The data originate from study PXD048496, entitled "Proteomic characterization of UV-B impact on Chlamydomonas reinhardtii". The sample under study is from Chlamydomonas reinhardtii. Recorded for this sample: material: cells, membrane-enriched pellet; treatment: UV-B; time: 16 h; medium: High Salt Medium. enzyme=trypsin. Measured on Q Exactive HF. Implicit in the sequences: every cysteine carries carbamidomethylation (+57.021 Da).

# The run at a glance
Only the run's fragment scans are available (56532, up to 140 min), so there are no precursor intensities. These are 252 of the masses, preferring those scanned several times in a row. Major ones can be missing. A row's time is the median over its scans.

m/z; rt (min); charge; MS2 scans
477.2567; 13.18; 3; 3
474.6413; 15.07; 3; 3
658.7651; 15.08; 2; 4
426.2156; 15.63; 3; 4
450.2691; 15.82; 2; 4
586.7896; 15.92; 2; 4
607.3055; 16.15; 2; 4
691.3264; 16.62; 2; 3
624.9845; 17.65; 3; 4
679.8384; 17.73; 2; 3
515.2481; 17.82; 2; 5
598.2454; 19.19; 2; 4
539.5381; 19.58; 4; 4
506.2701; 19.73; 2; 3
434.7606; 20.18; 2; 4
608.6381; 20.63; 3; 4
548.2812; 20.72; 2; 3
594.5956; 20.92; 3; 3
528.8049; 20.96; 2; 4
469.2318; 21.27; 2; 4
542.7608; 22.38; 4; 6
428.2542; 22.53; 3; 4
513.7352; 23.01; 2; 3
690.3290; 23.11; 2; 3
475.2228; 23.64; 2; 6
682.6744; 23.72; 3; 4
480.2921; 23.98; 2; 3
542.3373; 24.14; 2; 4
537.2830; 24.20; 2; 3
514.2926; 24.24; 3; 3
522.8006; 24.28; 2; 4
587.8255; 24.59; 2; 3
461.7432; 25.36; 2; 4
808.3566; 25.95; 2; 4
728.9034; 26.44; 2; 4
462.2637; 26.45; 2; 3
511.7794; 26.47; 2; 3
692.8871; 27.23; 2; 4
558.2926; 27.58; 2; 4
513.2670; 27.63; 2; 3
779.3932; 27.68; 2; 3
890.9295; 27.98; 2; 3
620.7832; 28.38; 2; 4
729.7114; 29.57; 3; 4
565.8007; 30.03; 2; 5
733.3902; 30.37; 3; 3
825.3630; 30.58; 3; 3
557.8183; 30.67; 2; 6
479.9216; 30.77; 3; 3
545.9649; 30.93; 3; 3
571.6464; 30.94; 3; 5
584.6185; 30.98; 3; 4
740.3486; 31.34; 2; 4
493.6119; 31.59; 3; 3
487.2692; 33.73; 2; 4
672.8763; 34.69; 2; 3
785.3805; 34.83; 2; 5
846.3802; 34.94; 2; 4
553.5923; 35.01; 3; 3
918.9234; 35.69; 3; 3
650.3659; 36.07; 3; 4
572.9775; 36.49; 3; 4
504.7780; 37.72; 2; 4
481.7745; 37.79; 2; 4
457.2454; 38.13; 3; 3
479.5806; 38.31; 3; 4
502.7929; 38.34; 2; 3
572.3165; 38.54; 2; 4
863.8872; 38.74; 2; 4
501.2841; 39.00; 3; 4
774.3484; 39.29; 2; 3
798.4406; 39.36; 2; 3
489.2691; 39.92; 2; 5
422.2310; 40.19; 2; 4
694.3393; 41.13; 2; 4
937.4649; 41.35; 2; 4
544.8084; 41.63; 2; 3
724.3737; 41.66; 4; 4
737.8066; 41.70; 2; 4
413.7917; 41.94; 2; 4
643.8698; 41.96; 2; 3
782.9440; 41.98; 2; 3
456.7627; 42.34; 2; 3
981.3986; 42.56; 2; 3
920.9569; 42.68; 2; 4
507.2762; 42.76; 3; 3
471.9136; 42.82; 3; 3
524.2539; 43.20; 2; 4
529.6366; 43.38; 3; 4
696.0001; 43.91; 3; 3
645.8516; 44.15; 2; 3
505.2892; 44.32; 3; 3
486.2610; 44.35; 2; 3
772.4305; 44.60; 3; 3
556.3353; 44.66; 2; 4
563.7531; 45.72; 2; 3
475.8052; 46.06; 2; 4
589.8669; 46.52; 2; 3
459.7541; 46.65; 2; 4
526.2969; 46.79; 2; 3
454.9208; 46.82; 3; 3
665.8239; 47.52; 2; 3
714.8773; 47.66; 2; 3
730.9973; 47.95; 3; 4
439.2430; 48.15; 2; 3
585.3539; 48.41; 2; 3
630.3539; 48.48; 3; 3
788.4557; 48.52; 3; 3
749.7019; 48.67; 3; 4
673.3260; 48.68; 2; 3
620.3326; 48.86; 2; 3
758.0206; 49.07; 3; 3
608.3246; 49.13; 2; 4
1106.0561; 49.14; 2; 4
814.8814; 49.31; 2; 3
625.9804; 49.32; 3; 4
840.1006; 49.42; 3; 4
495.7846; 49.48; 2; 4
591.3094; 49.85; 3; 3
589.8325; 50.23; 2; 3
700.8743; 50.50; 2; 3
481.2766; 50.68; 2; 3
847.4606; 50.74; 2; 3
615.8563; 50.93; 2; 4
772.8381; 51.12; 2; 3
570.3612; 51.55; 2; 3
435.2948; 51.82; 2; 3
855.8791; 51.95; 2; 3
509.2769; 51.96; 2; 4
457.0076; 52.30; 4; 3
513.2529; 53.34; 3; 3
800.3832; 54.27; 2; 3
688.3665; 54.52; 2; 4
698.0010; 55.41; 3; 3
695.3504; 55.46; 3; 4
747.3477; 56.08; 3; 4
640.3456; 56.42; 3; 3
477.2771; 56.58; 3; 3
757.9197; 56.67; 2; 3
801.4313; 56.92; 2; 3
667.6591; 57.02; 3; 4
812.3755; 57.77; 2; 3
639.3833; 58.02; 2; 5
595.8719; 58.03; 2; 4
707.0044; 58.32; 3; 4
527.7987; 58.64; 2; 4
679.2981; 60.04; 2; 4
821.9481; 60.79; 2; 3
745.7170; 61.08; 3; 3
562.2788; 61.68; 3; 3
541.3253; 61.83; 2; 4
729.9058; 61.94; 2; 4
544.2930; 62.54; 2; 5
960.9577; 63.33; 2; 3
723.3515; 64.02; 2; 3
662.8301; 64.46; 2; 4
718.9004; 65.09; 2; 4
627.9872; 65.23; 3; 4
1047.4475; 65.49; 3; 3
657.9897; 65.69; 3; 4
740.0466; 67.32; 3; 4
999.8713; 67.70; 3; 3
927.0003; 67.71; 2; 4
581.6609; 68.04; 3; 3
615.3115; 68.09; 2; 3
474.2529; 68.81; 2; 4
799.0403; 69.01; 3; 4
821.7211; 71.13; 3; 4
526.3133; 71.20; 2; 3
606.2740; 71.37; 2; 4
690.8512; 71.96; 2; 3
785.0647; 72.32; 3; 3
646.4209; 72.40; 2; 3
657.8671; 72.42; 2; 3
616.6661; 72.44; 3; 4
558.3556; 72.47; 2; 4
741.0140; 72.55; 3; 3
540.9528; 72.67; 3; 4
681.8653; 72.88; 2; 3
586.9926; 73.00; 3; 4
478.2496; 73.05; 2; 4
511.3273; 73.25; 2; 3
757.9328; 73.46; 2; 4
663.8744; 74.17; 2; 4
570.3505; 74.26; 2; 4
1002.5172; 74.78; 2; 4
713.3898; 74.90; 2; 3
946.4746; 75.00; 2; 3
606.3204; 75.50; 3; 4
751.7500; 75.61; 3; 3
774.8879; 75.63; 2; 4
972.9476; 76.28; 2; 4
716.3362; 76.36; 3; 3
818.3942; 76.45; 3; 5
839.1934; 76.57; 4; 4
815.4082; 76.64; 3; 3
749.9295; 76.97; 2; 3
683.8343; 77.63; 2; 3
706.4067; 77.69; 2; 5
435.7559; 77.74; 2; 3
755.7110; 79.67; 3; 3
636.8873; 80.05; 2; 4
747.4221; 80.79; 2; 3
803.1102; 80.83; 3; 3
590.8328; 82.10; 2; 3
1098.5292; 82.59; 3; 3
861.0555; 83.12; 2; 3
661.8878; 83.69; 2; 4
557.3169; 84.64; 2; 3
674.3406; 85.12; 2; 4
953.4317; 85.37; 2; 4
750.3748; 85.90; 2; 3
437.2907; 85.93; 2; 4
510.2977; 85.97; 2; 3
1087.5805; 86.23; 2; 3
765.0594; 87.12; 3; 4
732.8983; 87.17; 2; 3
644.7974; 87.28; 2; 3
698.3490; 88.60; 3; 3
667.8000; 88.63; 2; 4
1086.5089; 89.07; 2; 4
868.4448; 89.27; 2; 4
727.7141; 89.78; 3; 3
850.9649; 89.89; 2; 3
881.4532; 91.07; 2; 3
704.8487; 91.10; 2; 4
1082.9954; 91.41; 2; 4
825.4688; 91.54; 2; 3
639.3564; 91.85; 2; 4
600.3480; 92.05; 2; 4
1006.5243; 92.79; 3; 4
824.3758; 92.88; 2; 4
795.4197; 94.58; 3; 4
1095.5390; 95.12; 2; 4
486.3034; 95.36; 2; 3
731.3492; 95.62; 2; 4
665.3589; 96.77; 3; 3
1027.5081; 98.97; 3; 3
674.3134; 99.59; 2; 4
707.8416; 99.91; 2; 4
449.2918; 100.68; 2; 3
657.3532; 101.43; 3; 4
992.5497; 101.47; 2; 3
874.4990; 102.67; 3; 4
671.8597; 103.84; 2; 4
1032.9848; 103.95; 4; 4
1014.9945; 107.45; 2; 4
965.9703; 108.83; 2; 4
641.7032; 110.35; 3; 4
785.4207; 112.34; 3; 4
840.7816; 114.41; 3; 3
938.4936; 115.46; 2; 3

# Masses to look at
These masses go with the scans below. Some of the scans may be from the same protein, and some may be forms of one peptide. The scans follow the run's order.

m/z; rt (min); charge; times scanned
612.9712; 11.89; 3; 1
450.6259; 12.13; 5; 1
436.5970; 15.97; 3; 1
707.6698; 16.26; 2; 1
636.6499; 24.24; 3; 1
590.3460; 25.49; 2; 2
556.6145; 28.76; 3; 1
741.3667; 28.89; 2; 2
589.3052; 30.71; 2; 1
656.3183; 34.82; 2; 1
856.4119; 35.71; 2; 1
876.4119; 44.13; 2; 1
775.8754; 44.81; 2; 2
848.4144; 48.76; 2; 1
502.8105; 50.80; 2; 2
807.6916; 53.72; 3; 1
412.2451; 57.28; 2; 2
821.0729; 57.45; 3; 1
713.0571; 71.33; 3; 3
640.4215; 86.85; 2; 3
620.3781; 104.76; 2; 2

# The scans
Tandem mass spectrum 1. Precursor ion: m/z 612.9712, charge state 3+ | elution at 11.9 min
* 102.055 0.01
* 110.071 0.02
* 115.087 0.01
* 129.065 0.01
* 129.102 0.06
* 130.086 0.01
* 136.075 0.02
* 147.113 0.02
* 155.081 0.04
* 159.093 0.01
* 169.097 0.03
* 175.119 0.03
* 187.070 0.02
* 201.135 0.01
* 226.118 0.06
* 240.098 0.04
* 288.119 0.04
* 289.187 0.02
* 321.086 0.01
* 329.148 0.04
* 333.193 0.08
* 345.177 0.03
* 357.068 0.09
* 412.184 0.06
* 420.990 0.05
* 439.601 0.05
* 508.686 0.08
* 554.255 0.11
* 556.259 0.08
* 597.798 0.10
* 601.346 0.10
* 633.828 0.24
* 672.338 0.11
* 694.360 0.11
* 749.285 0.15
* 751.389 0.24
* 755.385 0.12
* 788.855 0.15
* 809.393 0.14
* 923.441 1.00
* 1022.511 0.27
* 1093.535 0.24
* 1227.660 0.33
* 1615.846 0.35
Assigned peaks: imm H at 110.071 | int(AG) at 129.065 | b_2-18 at 155.081 | y_1 at 175.119 | int(AD) at 187.070 | b_3-18 at 226.118 | int(TAD) at 288.119 | b_5-18 at 412.184 | b_7-18 at 554.255 | y_13^2+ at 597.798 | y_7 at 672.338 | y_8 at 809.393 | y_10 at 923.441 | y_11 at 1022.511 | y_12 at 1093.535
Candidate: ATADAAAATAVGGHGQAGPSR (fairly high)
Source protein: Pentacotripeptide-repeat region of PRORP domain-containing protein (CHLRE_09g412150v5, A0A2K3DFQ8)

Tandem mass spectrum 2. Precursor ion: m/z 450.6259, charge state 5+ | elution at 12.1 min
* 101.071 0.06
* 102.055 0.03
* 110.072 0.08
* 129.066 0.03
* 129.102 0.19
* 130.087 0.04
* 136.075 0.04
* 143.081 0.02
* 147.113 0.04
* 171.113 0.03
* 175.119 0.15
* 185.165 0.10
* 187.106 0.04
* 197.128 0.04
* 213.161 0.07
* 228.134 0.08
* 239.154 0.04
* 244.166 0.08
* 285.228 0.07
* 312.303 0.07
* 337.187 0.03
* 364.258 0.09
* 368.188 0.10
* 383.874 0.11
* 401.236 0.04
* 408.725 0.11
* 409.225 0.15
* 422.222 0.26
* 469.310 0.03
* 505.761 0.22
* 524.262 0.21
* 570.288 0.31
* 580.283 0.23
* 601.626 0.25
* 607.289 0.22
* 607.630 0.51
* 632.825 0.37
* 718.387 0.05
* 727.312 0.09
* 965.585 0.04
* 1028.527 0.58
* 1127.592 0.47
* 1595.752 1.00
Assigned peaks: imm Q at 101.071 | imm E at 102.055 | imm H at 110.072 | int(AV) at 171.113 | y_1 at 175.119 | int(VP) at 197.128 | int(VQ) at 228.134 | y_6^2+ at 408.725 | y_10^3+ at 422.222 | y_8-18^2+ at 505.761 | y_14^3+ at 570.288 | y_10^2+ at 632.825 | y_8 at 1028.527 | y_9 at 1127.592 | y_13 at 1595.752
Candidate: GGQAVQLSEDHVPDREAERR (fairly high)
Source protein: PPM-type phosphatase domain-containing protein (CHLRE_08g365632v5, A0A2K3DGU8)

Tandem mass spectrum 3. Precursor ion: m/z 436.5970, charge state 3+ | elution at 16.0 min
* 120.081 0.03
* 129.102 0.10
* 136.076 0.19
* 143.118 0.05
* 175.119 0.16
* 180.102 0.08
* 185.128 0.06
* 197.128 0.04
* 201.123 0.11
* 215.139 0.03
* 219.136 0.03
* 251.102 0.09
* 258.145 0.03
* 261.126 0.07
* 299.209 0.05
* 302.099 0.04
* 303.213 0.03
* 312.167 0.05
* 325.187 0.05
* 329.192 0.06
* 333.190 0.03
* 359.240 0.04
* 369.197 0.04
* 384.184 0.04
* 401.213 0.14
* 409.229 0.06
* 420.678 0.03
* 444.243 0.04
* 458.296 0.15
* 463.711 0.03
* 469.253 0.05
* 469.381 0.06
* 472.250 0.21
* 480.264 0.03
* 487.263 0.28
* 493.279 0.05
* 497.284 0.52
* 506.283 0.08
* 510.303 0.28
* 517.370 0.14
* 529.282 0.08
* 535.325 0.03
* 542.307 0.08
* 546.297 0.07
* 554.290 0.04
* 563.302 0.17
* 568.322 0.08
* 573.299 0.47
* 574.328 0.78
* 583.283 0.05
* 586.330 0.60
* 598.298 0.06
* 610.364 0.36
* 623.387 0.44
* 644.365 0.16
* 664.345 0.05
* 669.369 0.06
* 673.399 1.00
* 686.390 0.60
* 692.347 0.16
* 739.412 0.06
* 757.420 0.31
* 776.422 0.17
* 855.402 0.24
Assigned peaks: y_1 at 175.119 | int(VGT) at 258.145 | b_3 at 299.209 | y_3-17 at 312.167 | int(PNI) at 325.187 | y_3 at 329.192 | y_5-18 at 469.253 | y_5 at 487.263 | b_5-17 at 493.279 | b_5 at 510.303 | y_6-18 at 568.322 | y_6 at 586.330 | b_6 at 623.387
Candidate: KAVPNIVVGTPGR (high)
Source protein: RNA helicase (CHLRE_17g719000v5, A8JIJ1)

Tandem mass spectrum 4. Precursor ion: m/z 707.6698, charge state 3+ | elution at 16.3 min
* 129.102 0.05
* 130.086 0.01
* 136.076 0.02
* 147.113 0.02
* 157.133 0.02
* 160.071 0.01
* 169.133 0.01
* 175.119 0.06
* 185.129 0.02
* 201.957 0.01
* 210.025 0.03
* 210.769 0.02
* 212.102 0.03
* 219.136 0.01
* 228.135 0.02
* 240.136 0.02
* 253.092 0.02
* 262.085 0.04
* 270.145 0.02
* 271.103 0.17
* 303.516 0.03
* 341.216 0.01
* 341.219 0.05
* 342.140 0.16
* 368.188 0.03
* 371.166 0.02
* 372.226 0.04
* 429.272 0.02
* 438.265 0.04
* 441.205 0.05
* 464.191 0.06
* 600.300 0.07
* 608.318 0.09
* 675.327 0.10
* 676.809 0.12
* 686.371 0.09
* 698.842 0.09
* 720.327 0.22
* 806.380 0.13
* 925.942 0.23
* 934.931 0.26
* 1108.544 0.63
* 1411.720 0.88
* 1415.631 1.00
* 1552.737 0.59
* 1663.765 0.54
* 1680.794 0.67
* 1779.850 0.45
Assigned peaks: y_1 at 175.119 | int(VQ) at 228.135 | b_3-18 at 253.092 | b_3 at 271.103 | int(VQL) at 341.216 | b_4 at 342.140 | b_5 at 441.205 | y_11^2+ at 676.809 | y_12^2+ at 720.327 | y_16^2+ at 925.942 | y_9 at 1108.544 | y_13 at 1552.737 | y_14-17 at 1663.765 | y_14 at 1680.794 | y_15 at 1779.850
Candidate: (+27.99)-GGQAVQLSEDHVPDREAER (very low)
Source protein: PPM-type phosphatase domain-containing protein (CHLRE_08g365632v5, A0A2K3DGU8), if the peptide is right

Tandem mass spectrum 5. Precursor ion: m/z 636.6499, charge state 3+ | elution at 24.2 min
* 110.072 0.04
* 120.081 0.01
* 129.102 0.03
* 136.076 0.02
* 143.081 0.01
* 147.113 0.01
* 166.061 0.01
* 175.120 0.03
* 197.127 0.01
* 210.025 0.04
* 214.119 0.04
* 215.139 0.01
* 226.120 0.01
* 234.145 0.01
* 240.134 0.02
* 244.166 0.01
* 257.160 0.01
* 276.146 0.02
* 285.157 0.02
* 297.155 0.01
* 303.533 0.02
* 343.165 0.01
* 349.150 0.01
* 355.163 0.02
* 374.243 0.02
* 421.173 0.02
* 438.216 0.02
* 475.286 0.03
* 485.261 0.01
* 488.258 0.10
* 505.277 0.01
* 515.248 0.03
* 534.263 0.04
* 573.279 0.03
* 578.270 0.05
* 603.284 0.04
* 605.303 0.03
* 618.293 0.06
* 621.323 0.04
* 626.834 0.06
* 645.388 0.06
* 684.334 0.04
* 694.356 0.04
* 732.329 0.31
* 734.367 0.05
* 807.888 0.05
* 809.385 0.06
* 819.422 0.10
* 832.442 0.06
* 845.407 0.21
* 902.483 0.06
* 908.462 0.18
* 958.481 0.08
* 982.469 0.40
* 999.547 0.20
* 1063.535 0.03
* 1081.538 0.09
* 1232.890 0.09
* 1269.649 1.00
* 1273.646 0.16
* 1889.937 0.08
Assigned peaks: imm H at 110.072 | imm F at 120.081 | b_1 at 166.061 | y_1 at 175.120 | b_2-18 at 276.146 | b_6-17^2+ at 349.150 | int(GSFE) at 421.173 | b_4 at 438.216 | y_5 at 488.258 | y_6 at 603.284 | y_7 at 732.329 | y_15^2+ at 807.888 | b_7-18 at 809.385 | y_8 at 845.407 | b_8-18 at 908.462 | y_9 at 982.469 | b_9 at 1063.535 | y_10 at 1081.538
Candidate: (+27.99)-HKGSFEIVHIEDAAGNR (fairly high)
Source protein: 40S ribosomal protein S4 (CHLRE_06g308250v5, A8IMP6)

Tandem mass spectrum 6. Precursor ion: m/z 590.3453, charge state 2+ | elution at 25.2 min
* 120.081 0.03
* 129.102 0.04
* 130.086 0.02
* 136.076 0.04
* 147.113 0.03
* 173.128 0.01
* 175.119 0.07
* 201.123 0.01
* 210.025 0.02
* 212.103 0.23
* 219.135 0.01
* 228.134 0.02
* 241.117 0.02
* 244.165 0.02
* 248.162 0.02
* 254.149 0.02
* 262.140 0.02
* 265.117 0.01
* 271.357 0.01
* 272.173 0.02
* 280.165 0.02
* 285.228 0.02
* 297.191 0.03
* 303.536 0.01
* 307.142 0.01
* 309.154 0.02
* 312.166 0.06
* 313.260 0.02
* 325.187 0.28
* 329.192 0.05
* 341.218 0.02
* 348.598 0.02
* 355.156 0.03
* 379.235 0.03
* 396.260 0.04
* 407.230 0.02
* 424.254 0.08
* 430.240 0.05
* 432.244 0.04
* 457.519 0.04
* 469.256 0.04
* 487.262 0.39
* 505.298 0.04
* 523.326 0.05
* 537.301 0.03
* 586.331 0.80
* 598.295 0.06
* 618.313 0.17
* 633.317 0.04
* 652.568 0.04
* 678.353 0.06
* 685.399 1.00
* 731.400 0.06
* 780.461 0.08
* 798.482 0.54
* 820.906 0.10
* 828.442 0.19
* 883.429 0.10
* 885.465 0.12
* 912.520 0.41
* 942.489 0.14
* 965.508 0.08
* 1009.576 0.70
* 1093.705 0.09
Relative to scan 3, this peptide measures about 128.09 Da lighter. Recurring here: that scan's y_1, y_3, y_5 and y_6.
Assigned peaks: y_1 at 175.119 | int(PN) at 212.103 | int(NI) at 228.134 | y_3-17 at 312.166 | int(PNI) at 325.187 | y_3 at 329.192 | int(VPNI) at 424.254 | y_4 at 430.240 | y_5-18 at 469.256 | y_5 at 487.262 | y_10^2+ at 505.298 | int(PNIVV) at 523.326 | y_6 at 586.331 | y_7 at 685.399 | y_8 at 798.482 | y_9 at 912.520 | y_10 at 1009.576
Candidate: AVPNIVVGTPGR (high)
Source protein: RNA helicase (CHLRE_17g719000v5, A8JIJ1)

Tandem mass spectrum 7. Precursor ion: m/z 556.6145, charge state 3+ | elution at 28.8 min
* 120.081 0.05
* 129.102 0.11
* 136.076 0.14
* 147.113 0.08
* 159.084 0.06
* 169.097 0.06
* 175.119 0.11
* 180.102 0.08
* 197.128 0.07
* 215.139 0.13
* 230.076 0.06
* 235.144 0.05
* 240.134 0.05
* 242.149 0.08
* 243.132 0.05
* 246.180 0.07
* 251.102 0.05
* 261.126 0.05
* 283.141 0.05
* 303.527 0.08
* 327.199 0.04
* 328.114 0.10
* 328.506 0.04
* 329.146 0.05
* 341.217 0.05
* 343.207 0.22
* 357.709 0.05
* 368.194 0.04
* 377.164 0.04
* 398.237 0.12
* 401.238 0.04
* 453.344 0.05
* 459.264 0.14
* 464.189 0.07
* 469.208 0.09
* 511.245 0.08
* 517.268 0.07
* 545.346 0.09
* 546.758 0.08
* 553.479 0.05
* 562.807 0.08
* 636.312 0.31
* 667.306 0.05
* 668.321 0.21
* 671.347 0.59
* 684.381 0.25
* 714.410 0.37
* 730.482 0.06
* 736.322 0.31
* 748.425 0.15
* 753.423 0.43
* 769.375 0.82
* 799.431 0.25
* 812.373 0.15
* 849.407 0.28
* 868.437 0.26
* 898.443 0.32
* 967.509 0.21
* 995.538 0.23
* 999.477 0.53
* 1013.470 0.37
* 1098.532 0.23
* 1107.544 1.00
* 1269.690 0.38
Assigned peaks: y_1 at 175.119 | b_2 at 230.076 | int(GAL) at 242.149 | b_3 at 329.146 | int(VGAL) at 341.217 | y_7 at 668.321 | y_8 at 769.375 | y_9 at 868.437 | y_10 at 999.477 | y_11 at 1098.532
Candidate: NDVGALVMVTGGHNAGR (high)
Source protein: 40S ribosomal protein S4 (CHLRE_06g308250v5, A8IMP6)

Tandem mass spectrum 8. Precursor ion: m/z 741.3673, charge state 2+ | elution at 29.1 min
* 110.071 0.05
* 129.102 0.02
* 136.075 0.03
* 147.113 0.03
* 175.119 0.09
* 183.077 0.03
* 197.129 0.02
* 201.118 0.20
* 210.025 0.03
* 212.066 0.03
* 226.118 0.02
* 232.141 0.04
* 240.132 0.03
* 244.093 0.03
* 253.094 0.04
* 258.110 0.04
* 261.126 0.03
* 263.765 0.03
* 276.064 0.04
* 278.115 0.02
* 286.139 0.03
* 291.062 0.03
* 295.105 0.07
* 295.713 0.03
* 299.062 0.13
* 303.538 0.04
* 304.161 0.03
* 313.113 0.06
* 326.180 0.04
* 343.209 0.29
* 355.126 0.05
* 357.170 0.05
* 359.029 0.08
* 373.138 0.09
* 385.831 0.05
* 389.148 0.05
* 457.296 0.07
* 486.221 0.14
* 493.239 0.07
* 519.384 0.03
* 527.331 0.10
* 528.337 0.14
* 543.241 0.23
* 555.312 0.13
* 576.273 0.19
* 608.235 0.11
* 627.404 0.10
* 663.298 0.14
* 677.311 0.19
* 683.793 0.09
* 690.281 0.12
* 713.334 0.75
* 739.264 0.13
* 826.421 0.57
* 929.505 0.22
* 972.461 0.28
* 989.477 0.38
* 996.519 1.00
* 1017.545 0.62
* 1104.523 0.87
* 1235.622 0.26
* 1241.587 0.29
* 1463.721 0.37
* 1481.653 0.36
Assigned peaks: imm H at 110.071 | y_1 at 175.119 | b_2-18 at 183.077 | int(AGD) at 244.093 | b_3 at 258.110 | int(GDL) at 286.139 | y_2 at 304.161 | b_4-18 at 355.126 | b_4 at 373.138 | b_5 at 486.221 | b_6 at 543.241 | y_10^2+ at 555.312 | y_5 at 576.273 | y_6 at 713.334 | y_7 at 826.421 | y_9 at 996.519
Candidate: (+27.99)-TAGDLGLIHGTNER (fairly high)
Source protein: Peptidase M20 dimerisation domain-containing protein (CHLRE_12g508500v5, A8IKB4)

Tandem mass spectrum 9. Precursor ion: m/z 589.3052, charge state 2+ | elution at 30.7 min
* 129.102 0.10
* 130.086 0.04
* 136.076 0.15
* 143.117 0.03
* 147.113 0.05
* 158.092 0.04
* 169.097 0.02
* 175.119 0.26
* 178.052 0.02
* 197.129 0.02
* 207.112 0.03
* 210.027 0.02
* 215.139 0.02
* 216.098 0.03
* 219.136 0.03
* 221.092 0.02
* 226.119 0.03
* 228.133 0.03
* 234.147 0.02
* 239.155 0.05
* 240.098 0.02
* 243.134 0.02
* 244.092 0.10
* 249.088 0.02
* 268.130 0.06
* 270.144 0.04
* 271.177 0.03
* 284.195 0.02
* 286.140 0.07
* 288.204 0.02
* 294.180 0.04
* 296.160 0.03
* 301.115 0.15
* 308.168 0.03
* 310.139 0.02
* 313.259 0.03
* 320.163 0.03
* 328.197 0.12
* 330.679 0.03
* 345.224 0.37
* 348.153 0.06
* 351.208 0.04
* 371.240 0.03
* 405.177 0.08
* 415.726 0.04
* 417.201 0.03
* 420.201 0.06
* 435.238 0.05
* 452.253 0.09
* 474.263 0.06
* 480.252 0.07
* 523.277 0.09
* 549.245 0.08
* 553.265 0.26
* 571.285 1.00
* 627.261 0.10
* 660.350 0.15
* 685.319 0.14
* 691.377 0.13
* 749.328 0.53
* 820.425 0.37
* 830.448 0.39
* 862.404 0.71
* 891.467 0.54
Assigned peaks: y_1-18 at 129.102 | y_1-17 at 130.086 | imm Y at 136.076 | y_1 at 147.113 | a_2 at 221.092 | b_2 at 249.088 | y_2 at 294.180 | a_3 at 320.163 | y_6^2+ at 330.679 | b_3 at 348.153 | y_3 at 351.208 | b_4 at 405.177 | y_8^2+ at 415.726 | y_4 at 452.253 | y_6 at 660.350 | y_8 at 830.448
Candidate: (+27.99)-GYVGIHATGFK (fairly high)
Source protein: RNA helicase (CHLRE_17g719000v5, A8JIJ1)

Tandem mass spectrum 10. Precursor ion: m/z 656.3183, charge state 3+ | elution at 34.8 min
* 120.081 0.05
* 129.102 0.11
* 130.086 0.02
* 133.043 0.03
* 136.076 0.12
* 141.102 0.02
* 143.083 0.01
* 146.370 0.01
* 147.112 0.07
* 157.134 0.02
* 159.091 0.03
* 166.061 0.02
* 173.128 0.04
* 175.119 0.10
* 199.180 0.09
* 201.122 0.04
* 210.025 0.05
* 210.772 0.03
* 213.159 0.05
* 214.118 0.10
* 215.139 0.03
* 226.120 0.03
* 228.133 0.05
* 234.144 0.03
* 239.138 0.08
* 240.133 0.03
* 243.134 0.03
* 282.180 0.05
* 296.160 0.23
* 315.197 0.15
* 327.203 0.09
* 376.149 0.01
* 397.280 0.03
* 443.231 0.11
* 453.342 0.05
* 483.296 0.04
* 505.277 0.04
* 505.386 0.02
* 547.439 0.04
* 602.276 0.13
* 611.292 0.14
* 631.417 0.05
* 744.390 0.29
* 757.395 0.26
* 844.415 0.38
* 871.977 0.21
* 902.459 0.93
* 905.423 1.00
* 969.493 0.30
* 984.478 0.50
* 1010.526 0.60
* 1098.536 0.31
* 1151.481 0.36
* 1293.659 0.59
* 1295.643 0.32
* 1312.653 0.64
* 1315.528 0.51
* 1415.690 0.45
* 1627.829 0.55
Assigned peaks: y_1-18 at 129.102 | y_1-17 at 130.086 | imm Y at 136.076 | y_1 at 147.112 | b_2 at 214.118 | y_2 at 234.144 | y_4^2+ at 239.138 | b_3 at 327.203 | y_8 at 905.423 | y_10 at 1151.481
Candidate: VNIVINYDMPESDDKSK (fairly high)
Source protein: RNA helicase (CHLRE_17g719000v5, A8JIJ1)

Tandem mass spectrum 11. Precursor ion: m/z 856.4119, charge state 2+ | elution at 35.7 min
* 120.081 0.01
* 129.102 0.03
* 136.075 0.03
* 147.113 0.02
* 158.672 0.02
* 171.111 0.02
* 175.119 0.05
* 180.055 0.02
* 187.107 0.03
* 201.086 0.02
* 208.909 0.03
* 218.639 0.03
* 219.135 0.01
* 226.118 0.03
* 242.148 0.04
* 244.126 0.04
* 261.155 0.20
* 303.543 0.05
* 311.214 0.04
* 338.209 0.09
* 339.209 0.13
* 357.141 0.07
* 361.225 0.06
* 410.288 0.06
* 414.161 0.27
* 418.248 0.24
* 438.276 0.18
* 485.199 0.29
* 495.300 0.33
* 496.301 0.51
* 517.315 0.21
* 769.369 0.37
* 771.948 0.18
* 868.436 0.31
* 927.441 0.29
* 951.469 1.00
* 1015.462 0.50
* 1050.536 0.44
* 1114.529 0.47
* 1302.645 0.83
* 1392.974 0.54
Relative to scan 7, the neutral mass is about 43.99 Da heavier. Recurring here: that scan's y_1, y_8 and y_9.
Assigned peaks: y_1 at 175.119 | int(GAL) at 242.148 | b_3 at 357.141 | b_4 at 414.161 | b_5 at 485.199 | y_8 at 769.369 | y_9 at 868.436 | y_10-64 at 951.469 | y_10 at 1015.462 | y_11-64 at 1050.536
Candidate: (+27.99)-NDVGALVM(+15.99)VTGGHNAGR (medium)
Source protein: 40S ribosomal protein S4 (CHLRE_06g308250v5, A8IMP6), if the peptide is right

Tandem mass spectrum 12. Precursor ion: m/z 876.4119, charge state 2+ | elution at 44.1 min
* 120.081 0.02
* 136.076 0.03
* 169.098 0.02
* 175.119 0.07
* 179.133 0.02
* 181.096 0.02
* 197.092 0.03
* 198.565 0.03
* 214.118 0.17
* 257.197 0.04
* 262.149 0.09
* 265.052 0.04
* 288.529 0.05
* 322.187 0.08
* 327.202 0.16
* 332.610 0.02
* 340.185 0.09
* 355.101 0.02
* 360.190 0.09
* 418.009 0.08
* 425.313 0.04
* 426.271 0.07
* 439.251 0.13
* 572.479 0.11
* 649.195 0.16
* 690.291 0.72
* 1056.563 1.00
Relative to scan 10, the neutral mass is about 215.12 Da lighter. Recurring here: scan 10's b_2 and b_3. Moved by the same mass: that scan's y_8 to 690.291 (y_6 here).
Assigned peaks: imm Y at 136.076 | b_2-17 at 197.092 | b_2 at 214.118 | b_3 at 327.202 | b_4 at 426.271 | y_6 at 690.291
Candidate: VNIVINYDMPESDDK (fairly high)
Source protein: RNA helicase (CHLRE_17g719000v5, A8JIJ1)

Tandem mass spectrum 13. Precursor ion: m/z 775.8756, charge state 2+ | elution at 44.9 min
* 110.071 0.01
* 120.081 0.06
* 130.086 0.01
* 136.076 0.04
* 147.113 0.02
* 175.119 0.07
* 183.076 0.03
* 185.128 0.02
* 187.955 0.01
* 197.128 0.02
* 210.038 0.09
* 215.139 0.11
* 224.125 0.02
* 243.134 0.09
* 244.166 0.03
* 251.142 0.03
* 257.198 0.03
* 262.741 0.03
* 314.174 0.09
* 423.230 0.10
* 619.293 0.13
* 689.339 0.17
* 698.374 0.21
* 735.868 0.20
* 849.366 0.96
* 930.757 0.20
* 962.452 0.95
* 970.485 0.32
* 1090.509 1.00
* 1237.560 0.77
Assigned peaks: imm H at 110.071 | imm F at 120.081 | y_1 at 175.119 | int(LA) at 185.128 | a_2 at 215.139 | b_2 at 243.134 | b_3 at 314.174 | y_3 at 423.230 | y_9^2+ at 619.293 | y_5 at 689.339 | y_6 at 849.366 | y_7 at 962.452 | y_8 at 1090.509
Candidate: ELAFQICHEFTR (high)
Source protein: RNA helicase (CHLRE_17g719000v5, A8JIJ1)

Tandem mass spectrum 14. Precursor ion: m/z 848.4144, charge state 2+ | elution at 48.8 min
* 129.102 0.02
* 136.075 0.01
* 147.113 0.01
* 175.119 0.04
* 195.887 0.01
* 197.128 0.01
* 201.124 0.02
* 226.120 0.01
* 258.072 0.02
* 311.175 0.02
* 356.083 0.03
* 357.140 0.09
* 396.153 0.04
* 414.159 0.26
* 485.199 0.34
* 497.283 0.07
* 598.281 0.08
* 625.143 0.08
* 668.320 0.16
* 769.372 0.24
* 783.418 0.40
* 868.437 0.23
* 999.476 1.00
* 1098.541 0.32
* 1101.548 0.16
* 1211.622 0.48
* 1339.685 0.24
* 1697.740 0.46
Compared with scan 7, this peptide measures about 27.99 Da heavier. The peaks in common include scan 7's y_1, y_7, y_8, y_9, y_10 and y_11. Shifted by that mass: scan 7's b_2 to 258.072, b_3 to 357.140.
Assigned peaks: y_1 at 175.119 | int(VT) at 201.124 | b_2 at 258.072 | b_3 at 357.140 | b_4-18 at 396.153 | b_4 at 414.159 | b_5 at 485.199 | b_6 at 598.281 | y_7 at 668.320 | y_8 at 769.372 | y_9 at 868.437 | y_10 at 999.476 | y_11 at 1098.541 | y_12 at 1211.622 | y_14 at 1339.685
Candidate: (+27.99)-NDVGALVMVTGGHNAGR (fairly high)
Source protein: 40S ribosomal protein S4 (CHLRE_06g308250v5, A8IMP6)

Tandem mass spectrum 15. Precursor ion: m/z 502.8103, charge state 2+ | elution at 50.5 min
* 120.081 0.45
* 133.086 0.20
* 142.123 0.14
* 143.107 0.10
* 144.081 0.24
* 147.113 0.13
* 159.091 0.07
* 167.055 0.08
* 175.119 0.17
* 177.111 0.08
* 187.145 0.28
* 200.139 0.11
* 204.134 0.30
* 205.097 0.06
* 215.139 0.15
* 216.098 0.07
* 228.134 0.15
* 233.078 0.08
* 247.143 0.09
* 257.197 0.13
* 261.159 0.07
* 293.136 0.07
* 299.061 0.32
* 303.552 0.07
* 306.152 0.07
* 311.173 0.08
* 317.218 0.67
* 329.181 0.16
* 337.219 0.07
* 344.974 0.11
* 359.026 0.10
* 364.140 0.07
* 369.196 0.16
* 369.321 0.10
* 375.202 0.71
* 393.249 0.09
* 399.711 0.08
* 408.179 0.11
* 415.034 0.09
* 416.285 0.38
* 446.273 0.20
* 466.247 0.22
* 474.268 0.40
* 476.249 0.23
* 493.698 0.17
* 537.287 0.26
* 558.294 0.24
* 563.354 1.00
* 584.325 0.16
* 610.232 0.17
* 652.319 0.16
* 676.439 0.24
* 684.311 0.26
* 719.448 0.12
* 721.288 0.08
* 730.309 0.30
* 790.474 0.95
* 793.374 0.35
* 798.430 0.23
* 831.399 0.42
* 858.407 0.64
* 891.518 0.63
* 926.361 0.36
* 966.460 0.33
Assigned peaks: imm F at 120.081 | y_1 at 147.113 | a_2 at 187.145 | y_2 at 204.134 | b_2 at 215.139 | b_3-18 at 311.173 | y_3 at 317.218 | b_3 at 329.181 | int(NIF) at 375.202 | y_4 at 416.285 | y_8^2+ at 446.273 | int(NIFV) at 474.268 | int(TNIF) at 476.249 | y_5 at 563.354 | y_6 at 676.439 | y_7 at 790.474 | y_8 at 891.518
Candidate: LTNIFVIGK (high)
Source protein: 40S ribosomal protein S4 (CHLRE_06g308250v5, A8IMP6)

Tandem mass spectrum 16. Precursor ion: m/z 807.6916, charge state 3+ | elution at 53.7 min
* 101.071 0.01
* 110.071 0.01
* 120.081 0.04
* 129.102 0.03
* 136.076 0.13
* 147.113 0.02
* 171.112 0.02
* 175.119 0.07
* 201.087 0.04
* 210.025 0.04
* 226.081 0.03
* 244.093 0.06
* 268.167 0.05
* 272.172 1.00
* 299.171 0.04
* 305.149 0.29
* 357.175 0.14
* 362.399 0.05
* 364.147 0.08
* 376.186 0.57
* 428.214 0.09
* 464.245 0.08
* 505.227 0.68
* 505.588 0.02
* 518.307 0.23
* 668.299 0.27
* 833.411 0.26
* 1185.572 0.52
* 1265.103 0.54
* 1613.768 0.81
Assigned peaks: imm H at 110.071 | imm Y at 136.076 | int(LG) at 171.112 | y_1 at 175.119 | int(AE) at 201.087 | y_2 at 272.172 | int(LGGA) at 299.171 | b_2 at 305.149 | int(YAE) at 364.147 | b_3 at 376.186 | b_4 at 505.227
Candidate: (+27.99)-IYAEYLGGAVTCDAHHM(+15.99)TDPR (low)
Source protein: 3-oxoacyl-[acyl-carrier-protein] synthase (CHLRE_11g467723v5, A0A2K3D7U3), if the peptide is right

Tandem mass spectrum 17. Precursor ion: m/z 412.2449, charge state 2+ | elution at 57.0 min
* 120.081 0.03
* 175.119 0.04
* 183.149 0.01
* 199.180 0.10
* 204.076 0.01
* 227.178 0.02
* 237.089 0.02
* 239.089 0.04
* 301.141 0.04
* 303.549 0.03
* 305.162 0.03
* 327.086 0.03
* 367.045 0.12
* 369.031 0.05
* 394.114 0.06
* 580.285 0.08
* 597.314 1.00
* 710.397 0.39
Assigned peaks: imm F at 120.081 | y_1 at 175.119 | a_2 at 199.180 | b_2 at 227.178 | y_2-17 at 305.162 | y_5-17 at 580.285 | y_5 at 597.314 | y_6 at 710.397
Candidate: LLGFAFR (fairly high)
Source protein: Peptidase M20 dimerisation domain-containing protein (CHLRE_12g508500v5, A8IKB4)

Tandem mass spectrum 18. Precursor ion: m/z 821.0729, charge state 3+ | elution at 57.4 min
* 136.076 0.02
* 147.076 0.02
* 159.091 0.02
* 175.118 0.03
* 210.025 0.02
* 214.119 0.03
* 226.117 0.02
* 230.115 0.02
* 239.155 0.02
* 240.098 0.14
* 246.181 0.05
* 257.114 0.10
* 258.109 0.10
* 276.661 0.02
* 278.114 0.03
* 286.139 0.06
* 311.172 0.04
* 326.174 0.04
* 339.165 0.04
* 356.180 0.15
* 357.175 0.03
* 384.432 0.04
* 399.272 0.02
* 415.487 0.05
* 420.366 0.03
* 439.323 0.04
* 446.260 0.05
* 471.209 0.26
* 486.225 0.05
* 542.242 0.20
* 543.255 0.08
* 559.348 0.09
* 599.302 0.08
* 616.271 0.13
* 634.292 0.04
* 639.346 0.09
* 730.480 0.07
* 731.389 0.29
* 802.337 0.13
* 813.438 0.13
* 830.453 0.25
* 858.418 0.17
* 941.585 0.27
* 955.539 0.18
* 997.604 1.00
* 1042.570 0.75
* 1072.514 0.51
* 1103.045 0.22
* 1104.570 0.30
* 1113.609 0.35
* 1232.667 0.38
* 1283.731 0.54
Assigned peaks: imm Y at 136.076 | a_2 at 230.115 | b_2-18 at 240.098 | y_2 at 246.181 | b_2 at 258.109 | int(GDI) at 286.139 | b_3-18 at 339.165 | b_3 at 357.175 | y_4 at 446.260 | y_5 at 559.348 | b_5-18 at 616.271 | b_5 at 634.292 | y_7 at 731.389 | y_8-17 at 813.438 | y_8 at 830.453 | y_11-18 at 1113.609 | y_12 at 1232.667
Candidate: EQVNYINCHATSTLVGDIAEVK (fairly high)
Source protein: 3-oxoacyl-[acyl-carrier-protein] synthase (CHLRE_11g467723v5, A0A2K3D7U3)

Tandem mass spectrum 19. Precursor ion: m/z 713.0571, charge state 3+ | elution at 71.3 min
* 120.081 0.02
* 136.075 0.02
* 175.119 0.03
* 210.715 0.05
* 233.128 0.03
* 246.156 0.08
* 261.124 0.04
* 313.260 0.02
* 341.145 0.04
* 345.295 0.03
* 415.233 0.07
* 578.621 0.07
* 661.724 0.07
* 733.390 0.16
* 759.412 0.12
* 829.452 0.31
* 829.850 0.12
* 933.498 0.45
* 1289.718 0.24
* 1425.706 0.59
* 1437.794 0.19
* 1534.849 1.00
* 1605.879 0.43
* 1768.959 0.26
Assigned peaks: imm Y at 136.075 | y_1 at 175.119 | int(PY-28) at 233.128 | y_2 at 246.156 | int(PY) at 261.124 | y_14-17^2+ at 759.412 | y_17^2+ at 933.498 | y_13 at 1437.794 | y_14 at 1534.849 | y_15 at 1605.879 | y_16 at 1768.959
Candidate: ALSPYAPPLMRPLLANADAR (fairly high)
Source protein: Peptidase M20 dimerisation domain-containing protein (CHLRE_12g508500v5, A8IKB4)

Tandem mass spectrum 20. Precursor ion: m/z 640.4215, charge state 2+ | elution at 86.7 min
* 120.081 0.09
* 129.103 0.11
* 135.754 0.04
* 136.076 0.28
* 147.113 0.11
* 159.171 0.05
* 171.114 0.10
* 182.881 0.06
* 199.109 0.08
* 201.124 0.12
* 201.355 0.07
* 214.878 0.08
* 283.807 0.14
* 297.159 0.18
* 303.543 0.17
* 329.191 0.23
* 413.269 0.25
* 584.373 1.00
Assigned peaks: y_1-18 at 129.103 | y_1 at 147.113 | b_2 at 171.114 | y_6 at 584.373
Candidate: LGVSIIIPLVAGK (medium)
Source protein: Uncharacterized protein (CHLRE_06g250450v5, A0A2K3DLW1), if the peptide is right

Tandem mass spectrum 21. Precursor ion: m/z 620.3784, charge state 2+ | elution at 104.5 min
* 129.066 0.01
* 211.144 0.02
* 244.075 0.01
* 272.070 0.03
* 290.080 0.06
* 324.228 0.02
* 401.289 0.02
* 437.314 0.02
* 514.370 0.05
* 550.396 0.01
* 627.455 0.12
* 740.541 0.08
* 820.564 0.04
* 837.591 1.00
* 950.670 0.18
Assigned peaks: int(LP) at 211.144 | b_2-18 at 272.070 | b_2 at 290.080 | int(LPL) at 324.228 | y_3 at 401.289 | int(LPLL) at 437.314 | y_4 at 514.370 | int(PLLLI) at 550.396 | y_5 at 627.455 | y_6 at 740.541 | y_7-17 at 820.564 | y_7 at 837.591 | y_8 at 950.670
Candidate: ECLPLLLILR (high)
Source protein: 40S ribosomal protein S4 (CHLRE_06g308250v5, A8IMP6)

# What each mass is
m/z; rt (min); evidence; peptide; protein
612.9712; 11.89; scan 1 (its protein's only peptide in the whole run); ATADAAAATAVGGHGQAGPSR; Pentacotripeptide-repeat region of PRORP domain-containing protein (A0A2K3DFQ8) (rests on one peptide)
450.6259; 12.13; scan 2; GGQAVQLSEDHVPDREAERR; PPM-type phosphatase domain-containing protein (A0A2K3DGU8)
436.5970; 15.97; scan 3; KAVPNIVVGTPGR; RNA helicase (A8JIJ1)
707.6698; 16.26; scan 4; (+27.99)-GGQAVQLSEDHVPDREAER (only a guess); PPM-type phosphatase domain-containing protein (A0A2K3DGU8), if the peptide is right
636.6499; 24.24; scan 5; (+27.99)-HKGSFEIVHIEDAAGNR; 40S ribosomal protein S4 (A8IMP6)
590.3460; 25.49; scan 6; AVPNIVVGTPGR; RNA helicase (A8JIJ1)
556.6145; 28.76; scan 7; NDVGALVMVTGGHNAGR; 40S ribosomal protein S4 (A8IMP6)
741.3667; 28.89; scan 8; (+27.99)-TAGDLGLIHGTNER; Peptidase M20 dimerisation domain-containing protein (A8IKB4)
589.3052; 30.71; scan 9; (+27.99)-GYVGIHATGFK; RNA helicase (A8JIJ1)
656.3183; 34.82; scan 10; VNIVINYDMPESDDKSK; RNA helicase (A8JIJ1)
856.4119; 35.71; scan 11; (+27.99)-NDVGALVM(+15.99)VTGGHNAGR (uncertain); 40S ribosomal protein S4 (A8IMP6), if the peptide is right
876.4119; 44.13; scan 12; VNIVINYDMPESDDK; RNA helicase (A8JIJ1)
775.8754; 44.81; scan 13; ELAFQICHEFTR; RNA helicase (A8JIJ1)
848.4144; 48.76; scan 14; (+27.99)-NDVGALVMVTGGHNAGR; 40S ribosomal protein S4 (A8IMP6)
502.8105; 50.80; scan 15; LTNIFVIGK; 40S ribosomal protein S4 (A8IMP6)
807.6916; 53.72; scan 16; (+27.99)-IYAEYLGGAVTCDAHHM(+15.99)TDPR (only a guess); 3-oxoacyl-[acyl-carrier-protein] synthase (A0A2K3D7U3), if the peptide is right
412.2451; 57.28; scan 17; LLGFAFR; Peptidase M20 dimerisation domain-containing protein (A8IKB4)
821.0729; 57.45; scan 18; EQVNYINCHATSTLVGDIAEVK; 3-oxoacyl-[acyl-carrier-protein] synthase (A0A2K3D7U3)
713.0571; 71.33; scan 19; ALSPYAPPLMRPLLANADAR; Peptidase M20 dimerisation domain-containing protein (A8IKB4)
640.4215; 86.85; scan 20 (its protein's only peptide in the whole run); LGVSIIIPLVAGK (uncertain); Uncharacterized protein (A0A2K3DLW1), if the peptide is right (rests on one peptide)
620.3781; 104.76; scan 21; ECLPLLLILR; 40S ribosomal protein S4 (A8IMP6)

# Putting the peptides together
- Scans 3, 6, 9, 10, 12 and 13: 6 peptides of RNA helicase (CHLRE_17g719000v5, A8JIJ1). These scans cover residues 33-43, 119-130, 158-170 and 351-367 of its 435 residues.
- Scans 5, 7, 14, 15 and 21: 4 peptides of 40S ribosomal protein S4 (CHLRE_06g308250v5, A8IMP6). These scans cover residues 40-49, 175-191, 201-217 and 222-230 of its 261 residues. Scan 11 may belong here too.
- Scans 8, 17 and 19: 3 peptides of Peptidase M20 dimerisation domain-containing protein (CHLRE_12g508500v5, A8IKB4). These scans cover residues 307-326, 334-340 and 486-499 of its 537 residues.